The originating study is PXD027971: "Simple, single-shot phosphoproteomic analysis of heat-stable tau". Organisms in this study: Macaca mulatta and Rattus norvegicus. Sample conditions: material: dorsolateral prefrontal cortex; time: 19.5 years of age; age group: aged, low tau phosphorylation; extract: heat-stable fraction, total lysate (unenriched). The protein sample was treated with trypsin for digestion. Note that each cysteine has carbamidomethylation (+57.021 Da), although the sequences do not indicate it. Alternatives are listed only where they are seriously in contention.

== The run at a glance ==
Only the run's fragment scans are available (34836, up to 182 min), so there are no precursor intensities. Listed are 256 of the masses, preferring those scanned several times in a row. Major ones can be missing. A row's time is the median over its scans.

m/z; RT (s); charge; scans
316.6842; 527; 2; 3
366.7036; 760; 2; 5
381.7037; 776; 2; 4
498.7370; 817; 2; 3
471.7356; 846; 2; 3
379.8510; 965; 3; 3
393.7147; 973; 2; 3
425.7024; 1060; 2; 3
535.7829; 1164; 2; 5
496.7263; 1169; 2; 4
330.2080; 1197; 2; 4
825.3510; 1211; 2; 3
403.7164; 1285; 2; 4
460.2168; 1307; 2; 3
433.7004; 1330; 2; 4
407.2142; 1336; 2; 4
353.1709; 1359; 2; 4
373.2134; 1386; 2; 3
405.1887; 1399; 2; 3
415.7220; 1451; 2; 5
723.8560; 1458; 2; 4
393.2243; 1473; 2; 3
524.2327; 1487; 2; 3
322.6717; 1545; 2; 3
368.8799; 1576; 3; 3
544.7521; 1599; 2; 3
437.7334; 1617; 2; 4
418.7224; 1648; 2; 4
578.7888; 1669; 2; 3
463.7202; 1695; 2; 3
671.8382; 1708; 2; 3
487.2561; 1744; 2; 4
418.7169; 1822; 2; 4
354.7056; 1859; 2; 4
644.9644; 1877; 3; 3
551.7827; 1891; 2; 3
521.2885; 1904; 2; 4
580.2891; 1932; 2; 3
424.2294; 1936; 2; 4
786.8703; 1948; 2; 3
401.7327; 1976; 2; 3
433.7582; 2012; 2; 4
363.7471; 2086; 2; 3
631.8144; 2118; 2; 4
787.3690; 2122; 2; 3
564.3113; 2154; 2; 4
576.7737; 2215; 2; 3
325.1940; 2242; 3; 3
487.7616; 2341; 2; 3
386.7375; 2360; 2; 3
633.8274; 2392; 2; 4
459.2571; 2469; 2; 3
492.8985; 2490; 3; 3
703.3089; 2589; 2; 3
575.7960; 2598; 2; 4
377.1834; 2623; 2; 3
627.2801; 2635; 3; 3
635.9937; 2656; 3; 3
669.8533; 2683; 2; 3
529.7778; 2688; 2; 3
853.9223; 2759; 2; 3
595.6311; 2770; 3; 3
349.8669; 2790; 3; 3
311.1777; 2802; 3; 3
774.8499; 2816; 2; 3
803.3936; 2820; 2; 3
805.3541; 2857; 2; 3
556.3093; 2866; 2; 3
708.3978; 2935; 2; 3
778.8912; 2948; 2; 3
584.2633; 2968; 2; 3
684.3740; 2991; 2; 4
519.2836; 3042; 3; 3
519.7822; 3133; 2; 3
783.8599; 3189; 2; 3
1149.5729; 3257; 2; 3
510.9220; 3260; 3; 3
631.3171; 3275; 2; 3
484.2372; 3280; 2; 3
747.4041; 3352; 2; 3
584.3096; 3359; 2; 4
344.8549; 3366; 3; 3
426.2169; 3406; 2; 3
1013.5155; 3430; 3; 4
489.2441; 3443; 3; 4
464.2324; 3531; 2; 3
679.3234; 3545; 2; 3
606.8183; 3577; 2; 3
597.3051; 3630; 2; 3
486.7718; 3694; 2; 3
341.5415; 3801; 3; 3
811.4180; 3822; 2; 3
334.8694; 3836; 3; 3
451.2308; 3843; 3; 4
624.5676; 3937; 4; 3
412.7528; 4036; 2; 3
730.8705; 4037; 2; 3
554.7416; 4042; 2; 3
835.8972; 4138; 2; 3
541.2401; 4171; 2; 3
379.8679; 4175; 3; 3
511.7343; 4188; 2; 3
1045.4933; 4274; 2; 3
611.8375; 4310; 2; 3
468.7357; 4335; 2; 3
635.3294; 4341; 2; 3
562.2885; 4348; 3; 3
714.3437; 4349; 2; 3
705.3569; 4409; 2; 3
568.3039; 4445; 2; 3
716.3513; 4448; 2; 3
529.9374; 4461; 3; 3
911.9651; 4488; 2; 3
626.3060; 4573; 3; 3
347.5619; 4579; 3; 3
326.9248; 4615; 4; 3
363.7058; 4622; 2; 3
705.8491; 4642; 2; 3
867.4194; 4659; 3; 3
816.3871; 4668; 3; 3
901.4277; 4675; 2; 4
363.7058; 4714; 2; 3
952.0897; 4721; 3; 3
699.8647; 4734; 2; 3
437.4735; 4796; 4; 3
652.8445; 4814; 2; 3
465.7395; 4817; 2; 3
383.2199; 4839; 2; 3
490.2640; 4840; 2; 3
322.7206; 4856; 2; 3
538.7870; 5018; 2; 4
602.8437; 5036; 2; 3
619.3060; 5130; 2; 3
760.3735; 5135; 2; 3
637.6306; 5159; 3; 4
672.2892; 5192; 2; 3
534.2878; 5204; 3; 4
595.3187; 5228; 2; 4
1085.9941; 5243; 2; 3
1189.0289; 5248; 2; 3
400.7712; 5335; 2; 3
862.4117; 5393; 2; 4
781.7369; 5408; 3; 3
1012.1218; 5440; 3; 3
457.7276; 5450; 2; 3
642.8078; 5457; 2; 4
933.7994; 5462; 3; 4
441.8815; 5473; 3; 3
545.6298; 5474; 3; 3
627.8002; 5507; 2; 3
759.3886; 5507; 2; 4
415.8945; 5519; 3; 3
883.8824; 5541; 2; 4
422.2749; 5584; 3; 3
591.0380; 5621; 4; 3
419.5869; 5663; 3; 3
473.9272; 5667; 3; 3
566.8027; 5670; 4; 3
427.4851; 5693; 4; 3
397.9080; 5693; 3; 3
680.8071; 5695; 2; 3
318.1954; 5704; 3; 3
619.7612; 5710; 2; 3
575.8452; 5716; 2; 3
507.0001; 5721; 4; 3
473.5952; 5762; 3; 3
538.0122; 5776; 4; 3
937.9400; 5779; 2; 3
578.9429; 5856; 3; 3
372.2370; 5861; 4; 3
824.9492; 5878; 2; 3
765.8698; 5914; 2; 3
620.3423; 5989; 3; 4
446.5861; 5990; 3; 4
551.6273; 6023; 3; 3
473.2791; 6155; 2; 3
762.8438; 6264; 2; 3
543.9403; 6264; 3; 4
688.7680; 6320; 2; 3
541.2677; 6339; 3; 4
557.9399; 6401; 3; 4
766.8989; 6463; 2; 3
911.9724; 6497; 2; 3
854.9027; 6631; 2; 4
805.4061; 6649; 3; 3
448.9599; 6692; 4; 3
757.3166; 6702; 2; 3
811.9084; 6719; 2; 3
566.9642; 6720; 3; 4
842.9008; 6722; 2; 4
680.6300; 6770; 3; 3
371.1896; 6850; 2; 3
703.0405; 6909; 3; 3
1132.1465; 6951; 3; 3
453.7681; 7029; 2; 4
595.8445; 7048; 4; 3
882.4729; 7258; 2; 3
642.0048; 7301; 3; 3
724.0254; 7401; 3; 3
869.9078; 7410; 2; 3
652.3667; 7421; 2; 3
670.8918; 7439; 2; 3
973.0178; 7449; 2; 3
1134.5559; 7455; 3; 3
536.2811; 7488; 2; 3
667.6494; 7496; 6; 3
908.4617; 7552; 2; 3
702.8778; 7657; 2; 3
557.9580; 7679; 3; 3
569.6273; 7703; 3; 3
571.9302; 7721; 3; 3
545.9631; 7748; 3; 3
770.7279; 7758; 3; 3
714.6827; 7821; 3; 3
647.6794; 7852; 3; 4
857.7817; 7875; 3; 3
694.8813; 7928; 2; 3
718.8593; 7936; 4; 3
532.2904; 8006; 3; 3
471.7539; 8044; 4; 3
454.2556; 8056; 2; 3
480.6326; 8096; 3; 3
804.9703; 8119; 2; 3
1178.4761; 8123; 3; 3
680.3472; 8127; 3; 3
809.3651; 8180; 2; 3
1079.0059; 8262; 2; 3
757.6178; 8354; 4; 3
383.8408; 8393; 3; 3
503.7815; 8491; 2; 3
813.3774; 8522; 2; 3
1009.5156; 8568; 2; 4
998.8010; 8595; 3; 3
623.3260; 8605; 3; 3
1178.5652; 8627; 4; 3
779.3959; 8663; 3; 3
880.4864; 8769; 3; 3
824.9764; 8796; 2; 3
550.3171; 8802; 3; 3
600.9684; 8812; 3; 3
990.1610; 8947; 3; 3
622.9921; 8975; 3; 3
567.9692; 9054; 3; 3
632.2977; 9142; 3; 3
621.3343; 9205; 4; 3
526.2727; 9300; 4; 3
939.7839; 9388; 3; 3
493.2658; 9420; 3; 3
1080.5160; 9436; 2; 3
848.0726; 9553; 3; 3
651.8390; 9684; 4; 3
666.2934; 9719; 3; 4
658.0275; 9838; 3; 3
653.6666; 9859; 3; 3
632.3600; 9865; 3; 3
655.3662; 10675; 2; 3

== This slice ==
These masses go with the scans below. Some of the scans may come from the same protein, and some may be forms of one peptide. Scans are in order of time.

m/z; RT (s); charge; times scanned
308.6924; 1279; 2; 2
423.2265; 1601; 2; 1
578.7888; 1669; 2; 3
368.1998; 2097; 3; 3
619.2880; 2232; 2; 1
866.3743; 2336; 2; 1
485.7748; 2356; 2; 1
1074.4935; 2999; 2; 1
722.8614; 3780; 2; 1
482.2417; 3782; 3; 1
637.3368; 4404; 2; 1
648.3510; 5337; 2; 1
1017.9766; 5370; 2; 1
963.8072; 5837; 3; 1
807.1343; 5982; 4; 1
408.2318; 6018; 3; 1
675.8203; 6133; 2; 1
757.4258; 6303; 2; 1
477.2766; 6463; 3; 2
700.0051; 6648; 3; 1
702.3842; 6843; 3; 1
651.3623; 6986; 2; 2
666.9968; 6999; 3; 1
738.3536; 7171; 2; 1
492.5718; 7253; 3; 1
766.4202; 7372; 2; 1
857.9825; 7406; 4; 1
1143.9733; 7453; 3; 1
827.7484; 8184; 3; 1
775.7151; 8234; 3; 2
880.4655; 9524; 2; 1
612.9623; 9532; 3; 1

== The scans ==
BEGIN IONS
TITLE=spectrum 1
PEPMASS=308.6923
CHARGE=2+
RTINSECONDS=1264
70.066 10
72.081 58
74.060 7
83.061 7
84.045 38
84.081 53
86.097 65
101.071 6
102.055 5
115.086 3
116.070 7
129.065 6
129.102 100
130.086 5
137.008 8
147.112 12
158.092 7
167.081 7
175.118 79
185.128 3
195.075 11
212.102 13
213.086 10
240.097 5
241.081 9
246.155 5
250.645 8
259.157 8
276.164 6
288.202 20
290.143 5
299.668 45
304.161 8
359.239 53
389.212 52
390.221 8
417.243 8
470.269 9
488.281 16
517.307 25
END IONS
Putative IDs: {"KAAAGAK": 0.90}
Protein: Monocarboxylate transporter 7 (SLC16A6, A0A5F7ZU25)
Peak annotations: y1 147.112, y5 417.243, y6 488.281, b6 470.269, y1-H2O 129.102, y1-NH3 130.086, immonium K-NH3 84.081

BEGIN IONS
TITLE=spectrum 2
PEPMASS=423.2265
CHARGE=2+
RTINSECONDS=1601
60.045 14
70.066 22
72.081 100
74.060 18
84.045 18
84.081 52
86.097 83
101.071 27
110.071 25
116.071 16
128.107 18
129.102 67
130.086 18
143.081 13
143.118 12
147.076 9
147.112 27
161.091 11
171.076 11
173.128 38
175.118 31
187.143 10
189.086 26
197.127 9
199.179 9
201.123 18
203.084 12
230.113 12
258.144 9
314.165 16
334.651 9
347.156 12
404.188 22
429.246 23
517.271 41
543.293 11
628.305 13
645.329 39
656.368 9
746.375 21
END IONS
Putative IDs: {"VTQINDR": 0.99}
Protein: WAS/WASL interacting protein family member 3 (WIPF3, A0A1D5RB54)
Peak annotations: y1 175.118, y3 404.188, y4 517.271, y5 645.329, y6 746.375, b2 201.123, y5-NH3 628.305, y5-H2O++ 314.165, a2 173.128, internal-TQ 230.113, immonium V 72.081, immonium T 74.060, immonium Q-NH3 84.045, immonium L/I 86.097, immonium Q 101.071

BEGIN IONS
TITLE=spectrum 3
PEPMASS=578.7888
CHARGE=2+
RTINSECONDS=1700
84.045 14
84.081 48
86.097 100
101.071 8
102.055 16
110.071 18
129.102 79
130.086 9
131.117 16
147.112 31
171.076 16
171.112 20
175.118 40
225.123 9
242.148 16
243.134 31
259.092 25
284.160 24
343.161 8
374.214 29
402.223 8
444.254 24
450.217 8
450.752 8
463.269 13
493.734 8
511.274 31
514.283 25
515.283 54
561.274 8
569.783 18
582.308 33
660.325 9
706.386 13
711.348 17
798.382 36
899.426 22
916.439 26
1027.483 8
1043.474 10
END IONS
Putative IDs: {"LGSTSEAHGAAR": 0.99}
Protein: WAS/WASL interacting protein family member 3 (WIPF3, A0A1D5RB54)
Peak annotations: y1 175.118, y4 374.214, y5 511.274, y6 582.308, y7 711.348, y8 798.382, y9 899.426, y9++ 450.217, y10++ 493.734, y11 1043.474, b2 171.112, precursor-H2O++ 569.783, immonium E-H2O 84.045, immonium L/I 86.097, immonium E 102.055, immonium H 110.071

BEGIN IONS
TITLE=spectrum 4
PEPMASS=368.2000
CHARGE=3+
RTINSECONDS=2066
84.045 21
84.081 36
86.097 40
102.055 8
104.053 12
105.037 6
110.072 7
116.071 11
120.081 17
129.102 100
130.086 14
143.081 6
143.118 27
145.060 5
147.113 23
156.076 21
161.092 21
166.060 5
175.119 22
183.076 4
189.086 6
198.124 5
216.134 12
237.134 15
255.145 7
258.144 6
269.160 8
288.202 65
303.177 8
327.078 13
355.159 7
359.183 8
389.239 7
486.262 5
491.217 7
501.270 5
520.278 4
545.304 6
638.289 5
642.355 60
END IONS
Putative IDs: {"TSGSKPAADIR": 0.99}
Protein: Cell adhesion molecule 2 (CADM2, F6ZPZ6)
Peak annotations: y1 175.119, y2 288.202, y5 545.304, y6 642.355, y10++ 501.270, b2 189.086, a2 161.092, internal-PAAD 355.159, immonium K-NH3 84.081, immonium L/I 86.097

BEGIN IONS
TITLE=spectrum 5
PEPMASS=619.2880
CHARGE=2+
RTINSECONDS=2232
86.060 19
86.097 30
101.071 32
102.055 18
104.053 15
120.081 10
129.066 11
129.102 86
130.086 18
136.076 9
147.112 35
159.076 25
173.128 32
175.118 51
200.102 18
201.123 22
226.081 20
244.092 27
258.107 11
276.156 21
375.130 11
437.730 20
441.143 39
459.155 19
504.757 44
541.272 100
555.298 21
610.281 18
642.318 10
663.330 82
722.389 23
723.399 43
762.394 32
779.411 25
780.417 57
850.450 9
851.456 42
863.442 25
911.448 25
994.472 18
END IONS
Putative IDs: {"QDMTVGTTQEK": 0.99}
Protein: Long-chain-fatty-acid--CoA ligase ACSBG1 (ACSBG1, F7H718)
Peak annotations: y1 147.112, y2 276.156, y6 663.330, y7 762.394, y8 863.442, y9 994.472, b2 244.092, b3 375.130, y1-H2O 129.102, y1-NH3 130.086, b2-H2O 226.081, b4-NH3 459.155, a1 101.071, precursor-H2O++ 610.281, immonium E 102.055, immonium M 104.053

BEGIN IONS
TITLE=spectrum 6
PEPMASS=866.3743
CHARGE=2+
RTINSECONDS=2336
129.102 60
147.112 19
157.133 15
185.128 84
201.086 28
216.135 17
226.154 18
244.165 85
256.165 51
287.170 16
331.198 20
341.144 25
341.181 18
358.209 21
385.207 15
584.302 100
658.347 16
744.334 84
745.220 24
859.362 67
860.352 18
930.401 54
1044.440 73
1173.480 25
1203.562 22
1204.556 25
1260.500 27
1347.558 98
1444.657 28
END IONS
Putative IDs: {"IAAESSENADCPENPK": 0.99}
Protein: LRR binding FLII interacting protein 1 (LRRFIP1, A0A5F8A9S6)
Peak annotations: y1 147.112, y2 244.165, y3 358.209, y5 584.302, y6 744.334, y7 859.362, y8 930.401, y9 1044.440, y10 1173.480, y11 1260.500, y12 1347.558, b2 185.128, b3 256.165, b4 385.207, y1-H2O 129.102, y2-H2O 226.154, y3-NH3 341.181, a2 157.133, internal-AE 201.086, internal-PEN 341.144

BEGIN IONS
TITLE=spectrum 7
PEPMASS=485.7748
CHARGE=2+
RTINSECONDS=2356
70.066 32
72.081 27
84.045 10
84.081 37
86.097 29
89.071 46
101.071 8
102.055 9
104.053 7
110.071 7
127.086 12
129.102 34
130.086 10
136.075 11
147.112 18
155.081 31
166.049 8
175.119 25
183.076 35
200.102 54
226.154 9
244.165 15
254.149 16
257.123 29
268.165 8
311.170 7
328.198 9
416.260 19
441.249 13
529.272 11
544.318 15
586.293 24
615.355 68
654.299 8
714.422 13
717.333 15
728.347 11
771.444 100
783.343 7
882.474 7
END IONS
Putative IDs: {"AQGVAQGAIR": 0.99}
Protein: Laminin subunit beta-2 (LAMB2, I0FRM8)
Peak annotations: y1 175.119, y4 416.260, y5 544.318, y6 615.355, y7 714.422, y8 771.444, b2 200.102, b3 257.123, y9-NH3 882.474, b2-NH3 183.076, immonium V 72.081, immonium Q-NH3 84.045, immonium L/I 86.097, immonium Q 101.071

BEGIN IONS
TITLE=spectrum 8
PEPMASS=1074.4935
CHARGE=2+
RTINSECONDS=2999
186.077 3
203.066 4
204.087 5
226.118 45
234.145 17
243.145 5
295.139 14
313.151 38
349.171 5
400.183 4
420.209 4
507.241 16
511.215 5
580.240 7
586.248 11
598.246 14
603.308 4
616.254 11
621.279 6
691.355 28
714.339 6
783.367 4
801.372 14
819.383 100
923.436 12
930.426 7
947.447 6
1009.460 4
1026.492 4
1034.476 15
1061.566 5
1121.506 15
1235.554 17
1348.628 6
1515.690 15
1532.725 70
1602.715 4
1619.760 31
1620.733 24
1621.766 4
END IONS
Putative IDs: {"SDTPQSPSLNSSQPTNSADSK": 0.90}
Protein: SH3 and multiple ankyrin repeat domains 2 (EGK_05888, G7NBN5)
Peak annotations: y2 234.145, y3 349.171, y4 420.209, y5 507.241, y6 621.279, y8 819.383, y9 947.447, y10 1034.476, y11 1121.506, y12 1235.554, y13 1348.628, y15 1532.725, y16 1619.760, b2 203.066, b6 616.254, y8-H2O 801.372, y9-NH3 930.426, y15-NH3 1515.690, y16-NH3 1602.715, b5-H2O 511.215, b6-H2O 598.246, b10-H2O 1009.460, internal-PQ 226.118, internal-PQS-H2O 295.139, internal-PQS 313.151, internal-QSPS 400.183, internal-PTNSAD 586.248

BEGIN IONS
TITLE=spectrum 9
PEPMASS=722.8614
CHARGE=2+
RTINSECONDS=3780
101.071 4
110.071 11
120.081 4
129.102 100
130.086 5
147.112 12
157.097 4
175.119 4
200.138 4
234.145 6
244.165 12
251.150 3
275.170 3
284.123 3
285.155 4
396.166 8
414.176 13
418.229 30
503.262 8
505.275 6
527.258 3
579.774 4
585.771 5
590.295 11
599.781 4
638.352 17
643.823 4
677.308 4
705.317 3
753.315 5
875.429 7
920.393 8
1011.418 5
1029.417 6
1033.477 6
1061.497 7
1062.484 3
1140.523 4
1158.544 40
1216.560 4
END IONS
Putative IDs: {"SAKPGEGLDSPMGAK": 0.99}
Protein: SH3 and multiple ankyrin repeat domains 2 (EGK_05888, G7NBN5)
Peak annotations: y1 147.112, y3 275.170, y5 503.262, y6 590.295, y7 705.317, y9 875.429, y11 1061.497, y12 1158.544, y12++ 579.774, y13++ 643.823, b12++ 585.771, y1-H2O 129.102, y1-NH3 130.086, y2-H2O 200.138, y12-H2O 1140.523, internal-PGE 284.123
Probably co-isolated: EFHLNESGDPSSK (2+, m/z 723.83): y2 234.145, b3 414.176, y4 418.229, b4 527.258, y7 677.308, y9 920.393, y10 1033.477

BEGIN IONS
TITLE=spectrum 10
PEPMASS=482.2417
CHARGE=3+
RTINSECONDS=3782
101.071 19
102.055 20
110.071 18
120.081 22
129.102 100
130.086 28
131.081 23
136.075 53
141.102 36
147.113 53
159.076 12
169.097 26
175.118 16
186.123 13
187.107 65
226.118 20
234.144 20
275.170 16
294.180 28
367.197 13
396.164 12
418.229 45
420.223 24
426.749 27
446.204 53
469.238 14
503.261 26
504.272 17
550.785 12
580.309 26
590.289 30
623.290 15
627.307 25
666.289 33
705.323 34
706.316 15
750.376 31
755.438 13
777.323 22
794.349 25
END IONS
Same neutral mass as scan 9, in a different charge state and at about the same time. Recurring here: that scan's y1, y3, y5, y6 and y7.
Putative IDs: {"SAKPGEGLDSPMGAK": 0.99}
Protein: SH3 and multiple ankyrin repeat domains 2 (EGK_05888, G7NBN5)
Peak annotations: y1 147.113, y3 275.170, y5 503.261, y6 590.289, y7 705.323, b2 159.076, b7 627.307, y1-H2O 129.102, y1-NH3 130.086, b4-NH3 367.197, a2 131.081, immonium E 102.055

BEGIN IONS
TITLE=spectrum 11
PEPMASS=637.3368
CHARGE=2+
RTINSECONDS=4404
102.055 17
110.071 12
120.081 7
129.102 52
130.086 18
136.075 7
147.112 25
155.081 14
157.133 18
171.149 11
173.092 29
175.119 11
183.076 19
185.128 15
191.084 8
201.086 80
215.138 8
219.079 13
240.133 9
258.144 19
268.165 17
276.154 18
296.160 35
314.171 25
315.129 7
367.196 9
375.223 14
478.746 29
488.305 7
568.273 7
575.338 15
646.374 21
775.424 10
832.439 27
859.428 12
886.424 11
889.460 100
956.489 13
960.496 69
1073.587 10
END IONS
Putative IDs: {"EALAGGEASLVEK": 0.99}
Protein: MAP7 domain containing 2 (MAP7D2, A0A1D5Q3T0)
Peak annotations: y1 147.112, y2 276.154, y3 375.223, y4 488.305, y5 575.338, y6 646.374, y7 775.424, y8 832.439, y9 889.460, y10 960.496, y11 1073.587, b2 201.086, b3 314.171, y1-H2O 129.102, y1-NH3 130.086, y2-H2O 258.144, b2-H2O 183.076, b3-H2O 296.160, b4-H2O 367.196, a1 102.055, a2 173.092, internal-AL-CO 157.133, internal-AL 185.128, internal-AGGE 315.129

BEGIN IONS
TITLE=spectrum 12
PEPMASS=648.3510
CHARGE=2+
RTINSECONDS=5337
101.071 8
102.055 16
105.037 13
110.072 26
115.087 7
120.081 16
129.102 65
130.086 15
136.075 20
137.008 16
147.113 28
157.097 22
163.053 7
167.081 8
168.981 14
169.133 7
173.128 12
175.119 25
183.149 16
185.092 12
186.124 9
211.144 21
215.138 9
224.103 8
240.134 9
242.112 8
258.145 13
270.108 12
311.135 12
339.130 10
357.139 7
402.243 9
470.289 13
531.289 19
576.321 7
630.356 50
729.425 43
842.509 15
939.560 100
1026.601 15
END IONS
Putative IDs: {"DGPSPLVVEQVR": 0.99}
Protein: Leucine rich repeat containing 47 (LRRC47, F7GCY4)
Peak annotations: y1 175.119, y3 402.243, y4 531.289, y5 630.356, y6 729.425, y7 842.509, y8 939.560, y8++ 470.289, y9 1026.601, b3 270.108, b4 357.139, b4-H2O 339.130, a3 242.112, internal-PS-CO 157.097, internal-PS-H2O 167.081, internal-PL-CO 183.149, internal-PS 185.092, internal-PL 211.144, immonium Q 101.071, immonium E 102.055

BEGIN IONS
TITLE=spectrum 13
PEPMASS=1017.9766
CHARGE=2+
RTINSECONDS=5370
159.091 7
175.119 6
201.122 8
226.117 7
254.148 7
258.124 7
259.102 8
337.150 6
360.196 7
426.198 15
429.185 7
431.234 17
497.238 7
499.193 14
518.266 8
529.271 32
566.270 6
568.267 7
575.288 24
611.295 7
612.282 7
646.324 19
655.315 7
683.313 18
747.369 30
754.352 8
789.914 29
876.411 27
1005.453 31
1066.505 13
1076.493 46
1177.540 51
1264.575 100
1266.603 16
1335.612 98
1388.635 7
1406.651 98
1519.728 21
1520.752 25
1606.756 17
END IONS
Putative IDs: {"WAGNSLAASTAEETAGSAQGR": 0.99}
Protein: Laminin subunit beta-2 (LAMB2, I0FRM8)
Peak annotations: y1 175.119, y3 360.196, y4 431.234, y5 518.266, y6 575.288, y7 646.324, y8 747.369, y9 876.411, y10 1005.453, y11 1076.493, y12 1177.540, y13 1264.575, y14 1335.612, y15 1406.651, y16 1519.728, y17 1606.756, b2 258.124, b4 429.185, y15-H2O 1388.635, b5-NH3 499.193, b6-H2O 611.295, b6-NH3 612.282, b7-NH3 683.313, b8-NH3 754.352, internal-SL 201.122, internal-GNS 259.102, immonium W 159.091

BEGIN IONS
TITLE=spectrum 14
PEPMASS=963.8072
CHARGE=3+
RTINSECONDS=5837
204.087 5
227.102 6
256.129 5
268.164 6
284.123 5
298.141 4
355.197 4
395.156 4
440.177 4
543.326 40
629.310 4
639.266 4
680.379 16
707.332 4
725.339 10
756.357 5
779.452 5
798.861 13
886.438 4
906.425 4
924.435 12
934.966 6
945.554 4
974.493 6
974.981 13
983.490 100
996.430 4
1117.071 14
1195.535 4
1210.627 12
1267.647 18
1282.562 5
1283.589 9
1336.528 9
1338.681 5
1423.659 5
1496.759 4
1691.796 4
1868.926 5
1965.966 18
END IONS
Putative IDs: {"AQGPESSPAVPPTSSGTAGPGNYVHPLTGR": 0.90}
Protein: SH3 and multiple ankyrin repeat domains 2 (EGK_05888, G7NBN5)
Peak annotations: y5 543.326, y6 680.379, y7 779.452, y11 1210.627, y12 1267.647, y13 1338.681, y15 1496.759, y18++ 886.438, y19 1868.926, y19++ 934.966, y20 1965.966, y20++ 983.490, y23++ 1117.071, b10 924.435, y20-H2O++ 974.493, y20-NH3++ 974.981, b7-H2O 639.266, b10-H2O 906.425, internal-PE 227.102, internal-SPA 256.129, internal-PAV 268.164, internal-GPE 284.123, internal-SPAV 355.197

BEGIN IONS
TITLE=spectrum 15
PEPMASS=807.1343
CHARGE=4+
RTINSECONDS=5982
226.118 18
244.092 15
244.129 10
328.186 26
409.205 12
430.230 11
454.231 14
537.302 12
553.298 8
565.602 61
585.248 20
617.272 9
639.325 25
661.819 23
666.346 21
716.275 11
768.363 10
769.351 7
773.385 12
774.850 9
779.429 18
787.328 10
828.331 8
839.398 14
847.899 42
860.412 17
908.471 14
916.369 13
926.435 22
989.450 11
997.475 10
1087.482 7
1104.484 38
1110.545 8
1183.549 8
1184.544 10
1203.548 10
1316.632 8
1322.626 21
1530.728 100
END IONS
Putative IDs: no confident match

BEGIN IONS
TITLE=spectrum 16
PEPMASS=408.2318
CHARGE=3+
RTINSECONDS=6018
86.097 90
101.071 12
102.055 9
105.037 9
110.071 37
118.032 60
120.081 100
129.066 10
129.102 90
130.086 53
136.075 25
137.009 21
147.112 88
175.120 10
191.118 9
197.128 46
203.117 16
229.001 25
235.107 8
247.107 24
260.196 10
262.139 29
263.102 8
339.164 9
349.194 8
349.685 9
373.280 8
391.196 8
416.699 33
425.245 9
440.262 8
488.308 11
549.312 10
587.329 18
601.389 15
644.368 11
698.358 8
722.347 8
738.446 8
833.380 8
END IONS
Putative IDs: {"QLDQHLDLLK": 0.75, "QLDQHLDILK": 0.25}
Protein: Laminin subunit beta-2 (LAMB2, I0FRM8)
Peak annotations under the best match: y1 147.112, y2 260.196, y3 373.280, y4 488.308, y5 601.389, y6 738.446, y1-H2O 129.102, y1-NH3 130.086, y7-NH3++ 425.245, b3-H2O 339.164, b7-NH3 833.380, b7-H2O++ 416.699, a1 101.071, immonium L/I 86.097, immonium H 110.071

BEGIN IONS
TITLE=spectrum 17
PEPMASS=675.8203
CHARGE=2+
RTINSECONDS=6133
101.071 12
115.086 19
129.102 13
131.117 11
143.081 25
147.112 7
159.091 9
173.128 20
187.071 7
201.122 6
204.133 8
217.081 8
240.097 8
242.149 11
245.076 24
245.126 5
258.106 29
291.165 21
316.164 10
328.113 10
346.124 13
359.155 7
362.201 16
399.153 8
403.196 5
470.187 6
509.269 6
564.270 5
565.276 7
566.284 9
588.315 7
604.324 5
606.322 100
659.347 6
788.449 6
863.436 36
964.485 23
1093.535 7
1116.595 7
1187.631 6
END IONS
Putative IDs: {"AADETWAPFASGK": 0.99}
Protein: Transthyretin (TTR, A0A5F8AU90)
Peak annotations: y1 147.112, y2 204.133, y3 291.165, y4 362.201, y5 509.269, y6 606.322, y8 863.436, y9 964.485, y10 1093.535, b2 143.081, b3 258.106, y1-H2O 129.102, y6-H2O 588.315, y7-H2O 659.347, b3-H2O 240.097, b5-H2O 470.187, a2 115.086, internal-AD 187.071, internal-DE-CO 217.081, internal-DE 245.076, internal-PF 245.126, internal-APF 316.164, internal-DET-H2O 328.113, internal-DET 346.124, internal-PFAS 403.196, immonium W 159.091

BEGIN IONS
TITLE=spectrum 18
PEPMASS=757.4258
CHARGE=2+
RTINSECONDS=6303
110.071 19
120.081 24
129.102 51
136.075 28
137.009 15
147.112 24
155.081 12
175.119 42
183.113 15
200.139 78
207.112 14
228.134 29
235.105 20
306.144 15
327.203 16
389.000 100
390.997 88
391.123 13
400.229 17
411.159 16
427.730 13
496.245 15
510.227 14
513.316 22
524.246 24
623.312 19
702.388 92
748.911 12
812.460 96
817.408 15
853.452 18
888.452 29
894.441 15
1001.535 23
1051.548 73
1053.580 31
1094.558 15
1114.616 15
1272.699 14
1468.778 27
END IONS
Putative IDs: {"GR[+28.0313]SALLADIQQGTR": 0.85}
Protein: WAS/WASL interacting protein family member 3 (WIPF3, A0A1D5RB54)
Peak annotations: y1 175.119, y6 702.388, y7 817.408, y8 888.452, y9 1001.535, y10 1114.616, y12 1272.699, b4 400.229, b5 513.316, b8 812.460, precursor-NH3++ 748.911

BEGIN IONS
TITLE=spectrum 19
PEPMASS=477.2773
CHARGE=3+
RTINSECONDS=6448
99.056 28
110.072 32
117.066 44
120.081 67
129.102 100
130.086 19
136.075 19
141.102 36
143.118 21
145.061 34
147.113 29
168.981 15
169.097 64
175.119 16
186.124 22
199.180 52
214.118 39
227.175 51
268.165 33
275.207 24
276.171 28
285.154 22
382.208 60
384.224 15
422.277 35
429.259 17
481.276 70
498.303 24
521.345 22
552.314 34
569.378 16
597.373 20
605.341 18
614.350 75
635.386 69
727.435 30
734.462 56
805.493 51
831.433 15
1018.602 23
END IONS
Putative IDs: {"GSPAVNVAVNVFKK": 0.99}
Protein: Transthyretin (TTR, A0A5F8AU90)
Peak annotations: y1 147.113, y2 275.207, y3 422.277, y4 521.345, y5 635.386, y6 734.462, y7 805.493, y9 1018.602, y12+++ 429.259, b2 145.061, y1-H2O 129.102, y1-NH3 130.086, a2 117.066, a3 214.118, internal-PAV 268.165, internal-AVN 285.154, internal-PAVN 382.208, internal-AVNV 384.224, internal-PAVNV 481.276, internal-PAVNVA 552.314, immonium F 120.081

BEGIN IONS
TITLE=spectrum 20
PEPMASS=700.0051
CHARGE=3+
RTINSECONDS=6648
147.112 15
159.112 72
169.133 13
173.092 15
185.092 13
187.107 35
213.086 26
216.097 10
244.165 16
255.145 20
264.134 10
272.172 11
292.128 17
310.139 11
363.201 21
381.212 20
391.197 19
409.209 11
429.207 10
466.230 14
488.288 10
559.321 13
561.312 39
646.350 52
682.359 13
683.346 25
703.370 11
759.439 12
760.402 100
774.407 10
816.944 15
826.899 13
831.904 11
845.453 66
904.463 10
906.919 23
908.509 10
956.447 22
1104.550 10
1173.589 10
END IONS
Putative IDs: {"SVVCSGFEKEEEENLTLK": 0.90}
Protein: Cx9C motif-containing protein 4 (MTCP1NB, F6QM91)
Peak annotations: y1 147.112, y9 1104.550, y14++ 826.899, y15++ 906.919, y16++ 956.447, b2 187.107, a2 159.112, internal-SGF 292.128

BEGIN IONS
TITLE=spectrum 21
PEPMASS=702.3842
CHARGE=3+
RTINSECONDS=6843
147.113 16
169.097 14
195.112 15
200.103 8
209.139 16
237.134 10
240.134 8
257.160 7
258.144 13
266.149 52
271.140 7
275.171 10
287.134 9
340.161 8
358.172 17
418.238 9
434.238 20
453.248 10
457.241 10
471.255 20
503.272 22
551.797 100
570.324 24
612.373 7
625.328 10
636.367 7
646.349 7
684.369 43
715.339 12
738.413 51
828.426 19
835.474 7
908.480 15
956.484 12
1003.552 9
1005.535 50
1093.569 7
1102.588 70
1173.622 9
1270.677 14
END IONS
Putative IDs: {"VSAQALPAPPAPPGSQTFLQK": 0.99}
Protein: WAS/WASL interacting protein family member 3 (WIPF3, A0A1D5RB54)
Peak annotations: y1 147.113, y2 275.171, y5 636.367, y8 908.480, y9 1005.535, y9++ 503.272, y10 1102.588, y10++ 551.797, y11 1173.622, y12 1270.677, y13++ 684.369, b3 258.144, b5 457.241, b6 570.324, b8 738.413, b11 1003.552, y2-H2O 257.160, b2-H2O 169.097, b3-H2O 240.134, internal-PP 195.112, internal-AQ 200.103, internal-PAP 266.149, internal-AQA 271.140, internal-SAQ 287.134, internal-SAQA 358.172, internal-PAPPA 434.238

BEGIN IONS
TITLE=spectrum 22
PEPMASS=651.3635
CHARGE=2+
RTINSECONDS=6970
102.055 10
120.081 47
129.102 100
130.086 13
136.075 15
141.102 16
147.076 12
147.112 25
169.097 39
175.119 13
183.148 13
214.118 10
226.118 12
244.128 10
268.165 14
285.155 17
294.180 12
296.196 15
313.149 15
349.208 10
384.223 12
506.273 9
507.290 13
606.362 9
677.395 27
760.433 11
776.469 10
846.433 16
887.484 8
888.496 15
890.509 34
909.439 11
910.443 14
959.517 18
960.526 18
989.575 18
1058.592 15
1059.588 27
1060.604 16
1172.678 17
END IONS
Compared with scan 19, this peptide measures about 128.10 Da lighter. Recurring here: scan 19's y1. Shifted by that mass: scan 19's y3 to 294.180 (y2 here), y5 to 507.290 (y4 here), y6 to 606.362 (y5 here), y7 to 677.395 (y6 here), y9 to 890.509 (y8 here).
Putative IDs: {"GSPAVNVAVNVFK": 0.99}
Protein: Transthyretin (TTR, A0A5F8AU90)
Peak annotations: y1 147.112, y2 294.180, y4 507.290, y5 606.362, y6 677.395, y7 776.469, y8 890.509, y9 989.575, y10 1060.604, b4 313.149, y1-H2O 129.102, y1-NH3 130.086, a3 214.118, a4 285.155, internal-PAV 268.165, internal-AVNV 384.223, immonium F 120.081

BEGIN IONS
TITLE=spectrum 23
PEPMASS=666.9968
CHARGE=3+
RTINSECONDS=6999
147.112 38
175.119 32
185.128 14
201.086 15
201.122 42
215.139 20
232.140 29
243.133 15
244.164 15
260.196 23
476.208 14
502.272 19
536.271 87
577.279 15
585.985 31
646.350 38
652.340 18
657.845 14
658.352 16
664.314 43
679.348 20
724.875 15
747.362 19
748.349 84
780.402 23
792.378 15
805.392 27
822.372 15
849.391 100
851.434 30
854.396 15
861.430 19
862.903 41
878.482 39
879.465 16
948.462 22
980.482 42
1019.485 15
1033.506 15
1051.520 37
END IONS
Putative IDs: {"TPGPWLQAEAVGQSSDDIK": 0.99}
Protein: WAS/WASL interacting protein family member 3 (WIPF3, A0A1D5RB54)
Peak annotations: y1 147.112, y2 260.196, y5 577.279, y6 664.314, y7 792.378, y8 849.391, y9 948.462, y10 1019.485, b6 652.340, b7 780.402, b8 851.434, b9 980.482, b10 1051.520, b10-H2O 1033.506

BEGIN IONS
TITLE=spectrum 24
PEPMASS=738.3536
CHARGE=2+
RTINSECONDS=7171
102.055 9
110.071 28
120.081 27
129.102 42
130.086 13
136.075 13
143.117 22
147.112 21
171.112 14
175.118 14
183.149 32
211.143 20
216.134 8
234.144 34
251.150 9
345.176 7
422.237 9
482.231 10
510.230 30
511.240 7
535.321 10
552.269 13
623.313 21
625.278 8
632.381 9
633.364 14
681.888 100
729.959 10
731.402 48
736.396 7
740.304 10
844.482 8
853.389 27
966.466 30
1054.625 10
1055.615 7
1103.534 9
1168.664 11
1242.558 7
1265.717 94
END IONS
Putative IDs: {"N[+0.9840]GSLHIIDDFESK": 0.98}
Protein: WAS/WASL interacting protein family member 3 (WIPF3, A0A1D5RB54)
Peak annotations: y1 147.112, y2 234.144, y5 625.278, y6 740.304, y7 853.389, y9 1103.534, y9++ 552.269, b5 510.230, b6 623.313, b7 736.396, b11 1242.558, y1-H2O 129.102, y1-NH3 130.086, y2-H2O 216.134, y3-H2O 345.176, a5 482.231, immonium E 102.055, immonium H 110.071, immonium F 120.081

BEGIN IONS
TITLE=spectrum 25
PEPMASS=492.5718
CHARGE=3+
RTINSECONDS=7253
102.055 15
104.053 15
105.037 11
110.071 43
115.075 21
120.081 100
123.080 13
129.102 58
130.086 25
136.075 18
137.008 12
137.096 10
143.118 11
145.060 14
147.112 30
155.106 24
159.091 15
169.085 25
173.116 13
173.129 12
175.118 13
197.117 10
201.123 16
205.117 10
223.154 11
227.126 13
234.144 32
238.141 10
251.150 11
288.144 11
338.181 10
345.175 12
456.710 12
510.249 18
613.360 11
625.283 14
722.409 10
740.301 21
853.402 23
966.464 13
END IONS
The same neutral mass as scan 24, at another charge. Shared peaks include that scan's y1, y2, y5, y6 and y7.
Putative IDs: {"N[+0.9840]GSLHIIDDFESK": 0.90}
Protein: WAS/WASL interacting protein family member 3 (WIPF3, A0A1D5RB54)
Peak annotations: y1 147.112, y2 234.144, y4 510.249, y5 625.283, y6 740.301, y7 853.402, b9 966.464, y1-H2O 129.102, y1-NH3 130.086, y3-H2O 345.175, a2 145.060, internal-SL-CO 173.129, internal-SL 201.123, internal-LH-CO 223.154, internal-LH 251.150, internal-SLH 338.181, immonium E 102.055, immonium H 110.071, immonium F 120.081

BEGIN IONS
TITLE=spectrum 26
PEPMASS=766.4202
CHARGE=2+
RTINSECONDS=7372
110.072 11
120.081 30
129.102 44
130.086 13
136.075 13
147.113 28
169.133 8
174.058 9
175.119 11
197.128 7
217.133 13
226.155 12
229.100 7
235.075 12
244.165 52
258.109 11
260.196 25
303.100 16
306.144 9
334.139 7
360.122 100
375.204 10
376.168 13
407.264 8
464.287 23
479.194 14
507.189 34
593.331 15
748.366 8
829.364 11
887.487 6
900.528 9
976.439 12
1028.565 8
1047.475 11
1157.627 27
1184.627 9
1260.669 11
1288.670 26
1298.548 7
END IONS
Putative IDs: {"YRLPALSVQEMPK": 0.90}
Protein: MAP7 domain containing 2 (MAP7D2, A0A1D5Q3T0)
Peak annotations: y1 147.113, y2 244.165, y3 375.204, b8 900.528, b10 1157.627, b11 1288.670, y1-H2O 129.102, y1-NH3 130.086, y2-H2O 226.155, a11 1260.669, immonium Y 136.075

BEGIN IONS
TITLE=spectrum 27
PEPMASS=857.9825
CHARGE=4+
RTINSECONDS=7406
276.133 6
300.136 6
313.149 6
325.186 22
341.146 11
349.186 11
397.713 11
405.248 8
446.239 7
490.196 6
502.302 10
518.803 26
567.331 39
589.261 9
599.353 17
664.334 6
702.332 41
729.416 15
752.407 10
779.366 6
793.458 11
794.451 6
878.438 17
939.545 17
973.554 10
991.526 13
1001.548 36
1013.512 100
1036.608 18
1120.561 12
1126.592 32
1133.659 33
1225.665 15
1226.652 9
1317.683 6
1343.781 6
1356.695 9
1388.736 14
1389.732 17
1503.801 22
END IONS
Putative IDs: {"TAPPRPNVPAPPPPNPPPPPPPLPPPLPSSTPIK": 0.60}
Protein: WAS/WASL interacting protein family member 3 (WIPF3, A0A1D5RB54), if the peptide is right
Peak annotations: y7 729.416, y9 939.545, y10 1036.608, y10++ 518.803, y11 1133.659, y11++ 567.331, y13 1343.781, b10 1001.548, b15 1503.801, b15++ 752.407, b4-H2O 349.186, a10 973.554, internal-PPPL 405.248, internal-PPPPL 502.302, internal-PPPPPL 599.353

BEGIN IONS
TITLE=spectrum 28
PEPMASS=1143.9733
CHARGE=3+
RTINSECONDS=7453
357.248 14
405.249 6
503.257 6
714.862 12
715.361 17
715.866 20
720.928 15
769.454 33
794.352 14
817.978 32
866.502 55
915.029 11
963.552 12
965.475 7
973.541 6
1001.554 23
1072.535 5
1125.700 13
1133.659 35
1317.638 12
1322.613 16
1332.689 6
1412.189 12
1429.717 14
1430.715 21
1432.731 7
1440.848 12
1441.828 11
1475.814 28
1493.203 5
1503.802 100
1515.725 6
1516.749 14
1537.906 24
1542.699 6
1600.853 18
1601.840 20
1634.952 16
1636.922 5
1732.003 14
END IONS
Putative IDs: {"TAPPRPNVPAPPPPNPPPPPPPLPPPLPSSTPIK at M+1": 0.90}
Protein: WAS/WASL interacting protein family member 3 (WIPF3, A0A1D5RB54)
Peak annotations: y3 357.248, y11 1133.659, y14 1440.848, y14++ 720.928, y15 1537.906, y15++ 769.454, y16 1634.952, y16++ 817.978, y17 1732.003, y17++ 866.502, y18++ 915.029, y19++ 963.552, b10 1001.554, b15 1503.802, b16 1600.853, a15 1475.814, internal-PPPL 405.249, internal-PPPPN 503.257

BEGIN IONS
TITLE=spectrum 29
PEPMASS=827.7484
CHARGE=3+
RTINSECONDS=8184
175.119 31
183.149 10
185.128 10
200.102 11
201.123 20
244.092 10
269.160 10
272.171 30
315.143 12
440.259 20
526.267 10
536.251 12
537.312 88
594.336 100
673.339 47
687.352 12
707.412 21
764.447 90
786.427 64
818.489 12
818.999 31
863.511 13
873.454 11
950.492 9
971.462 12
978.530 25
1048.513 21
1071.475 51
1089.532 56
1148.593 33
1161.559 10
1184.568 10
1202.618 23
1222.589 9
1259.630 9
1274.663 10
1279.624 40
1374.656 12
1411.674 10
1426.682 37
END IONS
Putative IDs: {"RNSPAFLSTDLGDEDVGLGPPAPR": 0.99}
Protein: SH3 and multiple ankyrin repeat domains 2 (EGK_05888, G7NBN5)
Peak annotations: y1 175.119, y2 272.171, y4 440.259, y5 537.312, y5++ 269.160, y6 594.336, y7 707.412, y8 764.447, y9 863.511, y10 978.530, y12 1222.589, y13 1279.624, b5 526.267, b6 673.339, b7 786.427, b8 873.454, b10 1089.532, b11 1202.618, b12 1259.630, b13 1374.656, internal-LS 201.123

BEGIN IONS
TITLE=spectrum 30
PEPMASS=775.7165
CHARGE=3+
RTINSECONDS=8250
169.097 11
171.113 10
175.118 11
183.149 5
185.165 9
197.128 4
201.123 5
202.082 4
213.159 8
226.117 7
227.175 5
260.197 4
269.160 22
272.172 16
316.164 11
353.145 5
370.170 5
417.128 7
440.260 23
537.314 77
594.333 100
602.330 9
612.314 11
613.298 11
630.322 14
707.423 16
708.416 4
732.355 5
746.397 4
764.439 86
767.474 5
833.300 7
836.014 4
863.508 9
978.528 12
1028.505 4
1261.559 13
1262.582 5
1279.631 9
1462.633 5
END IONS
Against scan 29, this peptide measures about 156.10 Da lighter. Recurring here: that scan's y5, y5++, y6, y7, y8, y9, y10 and y13. Moved by the same mass: scan 29's b5 to 370.170 (b4 here), b7 to 630.322 (b6 here).
Putative IDs: {"NSPAFLSTDLGDEDVGLGPPAPR": 0.99}
Protein: SH3 and multiple ankyrin repeat domains 2 (EGK_05888, G7NBN5)
Peak annotations: y1 175.118, y2 272.172, y4 440.260, y5 537.314, y5++ 269.160, y6 594.333, y7 707.423, y8 764.439, y9 863.508, y10 978.528, y13 1279.631, b2 202.082, b4 370.170, b6 630.322, b14 1462.633, b4-NH3 353.145, b6-H2O 612.314, b6-NH3 613.298, b10-H2O 1028.505, a6 602.330, internal-PA 169.097, internal-LG 171.113, internal-LS 201.123, internal-PAF 316.164

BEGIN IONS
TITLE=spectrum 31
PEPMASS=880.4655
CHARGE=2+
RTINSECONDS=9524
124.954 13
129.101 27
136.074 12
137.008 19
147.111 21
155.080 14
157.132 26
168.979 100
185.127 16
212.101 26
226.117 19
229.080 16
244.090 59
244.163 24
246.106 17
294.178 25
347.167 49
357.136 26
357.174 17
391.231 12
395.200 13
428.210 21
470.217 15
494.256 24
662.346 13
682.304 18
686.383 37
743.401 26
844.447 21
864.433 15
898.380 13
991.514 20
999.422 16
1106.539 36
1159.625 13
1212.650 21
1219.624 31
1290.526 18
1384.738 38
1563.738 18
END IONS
Putative IDs: {"ALQDLLDFTGPPTFPK": 0.99}
Protein: MAP7 domain containing 2 (MAP7D2, A0A1D5Q3T0)
Peak annotations: y1 147.111, y2 244.163, y3 391.231, y6 686.383, y7 743.401, y8 844.447, y9 991.514, y10 1106.539, y11 1219.624, b2 185.127, b4 428.210, y1-H2O 129.101, a2 157.132, internal-LQD 357.174
Probably co-isolated: GPGYPQAEALLAEAMLK (2+, m/z 879.96): b2 155.080, b3 212.101, y6 662.346, y11 1159.625, y13 1384.738

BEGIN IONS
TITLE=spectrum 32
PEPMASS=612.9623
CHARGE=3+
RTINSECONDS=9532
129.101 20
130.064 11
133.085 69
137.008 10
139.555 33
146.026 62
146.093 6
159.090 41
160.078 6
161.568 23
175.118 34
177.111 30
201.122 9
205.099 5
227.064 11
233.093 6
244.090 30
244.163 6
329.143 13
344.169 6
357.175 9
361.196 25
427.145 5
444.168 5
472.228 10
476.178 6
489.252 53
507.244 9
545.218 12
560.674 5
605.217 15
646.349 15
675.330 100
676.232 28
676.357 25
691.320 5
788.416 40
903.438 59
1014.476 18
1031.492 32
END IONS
Putative IDs: unassigned

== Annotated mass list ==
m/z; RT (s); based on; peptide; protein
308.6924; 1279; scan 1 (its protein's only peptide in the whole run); KAAAGAK; SLC16A6 (rests on one peptide)
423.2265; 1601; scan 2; VTQINDR; WIPF3
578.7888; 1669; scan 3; LGSTSEAHGAAR; WIPF3
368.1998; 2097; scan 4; TSGSKPAADIR; CADM2
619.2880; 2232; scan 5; QDMTVGTTQEK; ACSBG1
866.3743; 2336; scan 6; IAAESSENADCPENPK; LRRFIP1
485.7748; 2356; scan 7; AQGVAQGAIR; LAMB2
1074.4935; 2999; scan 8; SDTPQSPSLNSSQPTNSADSK; SH3 and multiple ankyrin repeat domains 2 (G7NBN5)
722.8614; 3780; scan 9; SAKPGEGLDSPMGAK; SH3 and multiple ankyrin repeat domains 2 (G7NBN5)
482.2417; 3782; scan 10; SAKPGEGLDSPMGAK; SH3 and multiple ankyrin repeat domains 2 (G7NBN5)
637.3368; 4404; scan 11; EALAGGEASLVEK; MAP7D2
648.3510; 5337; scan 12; DGPSPLVVEQVR; LRRC47
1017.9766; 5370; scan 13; WAGNSLAASTAEETAGSAQGR; LAMB2
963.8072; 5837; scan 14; AQGPESSPAVPPTSSGTAGPGNYVHPLTGR; SH3 and multiple ankyrin repeat domains 2 (G7NBN5)
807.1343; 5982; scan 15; unassigned; -
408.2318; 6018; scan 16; QLDQHLDLLK (I or L uncertain); LAMB2
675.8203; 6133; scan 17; AADETWAPFASGK; TTR
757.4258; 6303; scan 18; GR[+28.0313]SALLADIQQGTR; WIPF3
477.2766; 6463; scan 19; GSPAVNVAVNVFKK; TTR
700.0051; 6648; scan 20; SVVCSGFEKEEEENLTLK; MTCP1NB
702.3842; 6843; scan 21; VSAQALPAPPAPPGSQTFLQK; WIPF3
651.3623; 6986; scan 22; GSPAVNVAVNVFK; TTR
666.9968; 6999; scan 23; TPGPWLQAEAVGQSSDDIK; WIPF3
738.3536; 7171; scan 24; N[+0.9840]GSLHIIDDFESK; WIPF3
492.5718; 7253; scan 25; N[+0.9840]GSLHIIDDFESK; WIPF3
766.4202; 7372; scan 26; YRLPALSVQEMPK; MAP7D2
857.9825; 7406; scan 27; TAPPRPNVPAPPPPNPPPPPPPLPPPLPSSTPIK (uncertain); WIPF3, if the peptide is right
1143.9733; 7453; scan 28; TAPPRPNVPAPPPPNPPPPPPPLPPPLPSSTPIK at M+1; WIPF3
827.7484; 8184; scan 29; RNSPAFLSTDLGDEDVGLGPPAPR; SH3 and multiple ankyrin repeat domains 2 (G7NBN5)
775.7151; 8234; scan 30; NSPAFLSTDLGDEDVGLGPPAPR; SH3 and multiple ankyrin repeat domains 2 (G7NBN5)
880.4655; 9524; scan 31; ALQDLLDFTGPPTFPK; MAP7D2
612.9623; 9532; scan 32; unassigned; -

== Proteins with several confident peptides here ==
- Scans 2, 3, 18, 21, 23, 24, 25 and 28: 7 peptides of WAS/WASL interacting protein family member 3 (WIPF3, A0A1D5RB54). These scans cover residues 45-58, 62-68, 152-197, 340-360, 410-422 and 453-471 of its 483 residues. Scan 27 may belong here too.
- Scans 7, 13 and 16: 3 peptides of Laminin subunit beta-2 (LAMB2, I0FRM8). These scans cover residues 1313-1322, 1617-1626 and 1674-1694 of its 1798 residues.
- Scans 8, 9, 10, 14, 29 and 30: 5 peptides of SH3 and multiple ankyrin repeat domains 2 (EGK_05888, G7NBN5). These scans cover residues 1090-1113, 1172-1201, 1436-1456 and 1632-1646 of its 1842 residues.
- Scans 11, 26 and 31: 3 peptides of MAP7 domain containing 2 (MAP7D2, A0A1D5Q3T0). These scans cover residues 267-279, 343-355 and 713-728 of its 760 residues.
- Scans 17, 19 and 22: 3 peptides of Transthyretin (TTR, A0A5F8AU90). These scans cover residues 44-70 of its 149 residues.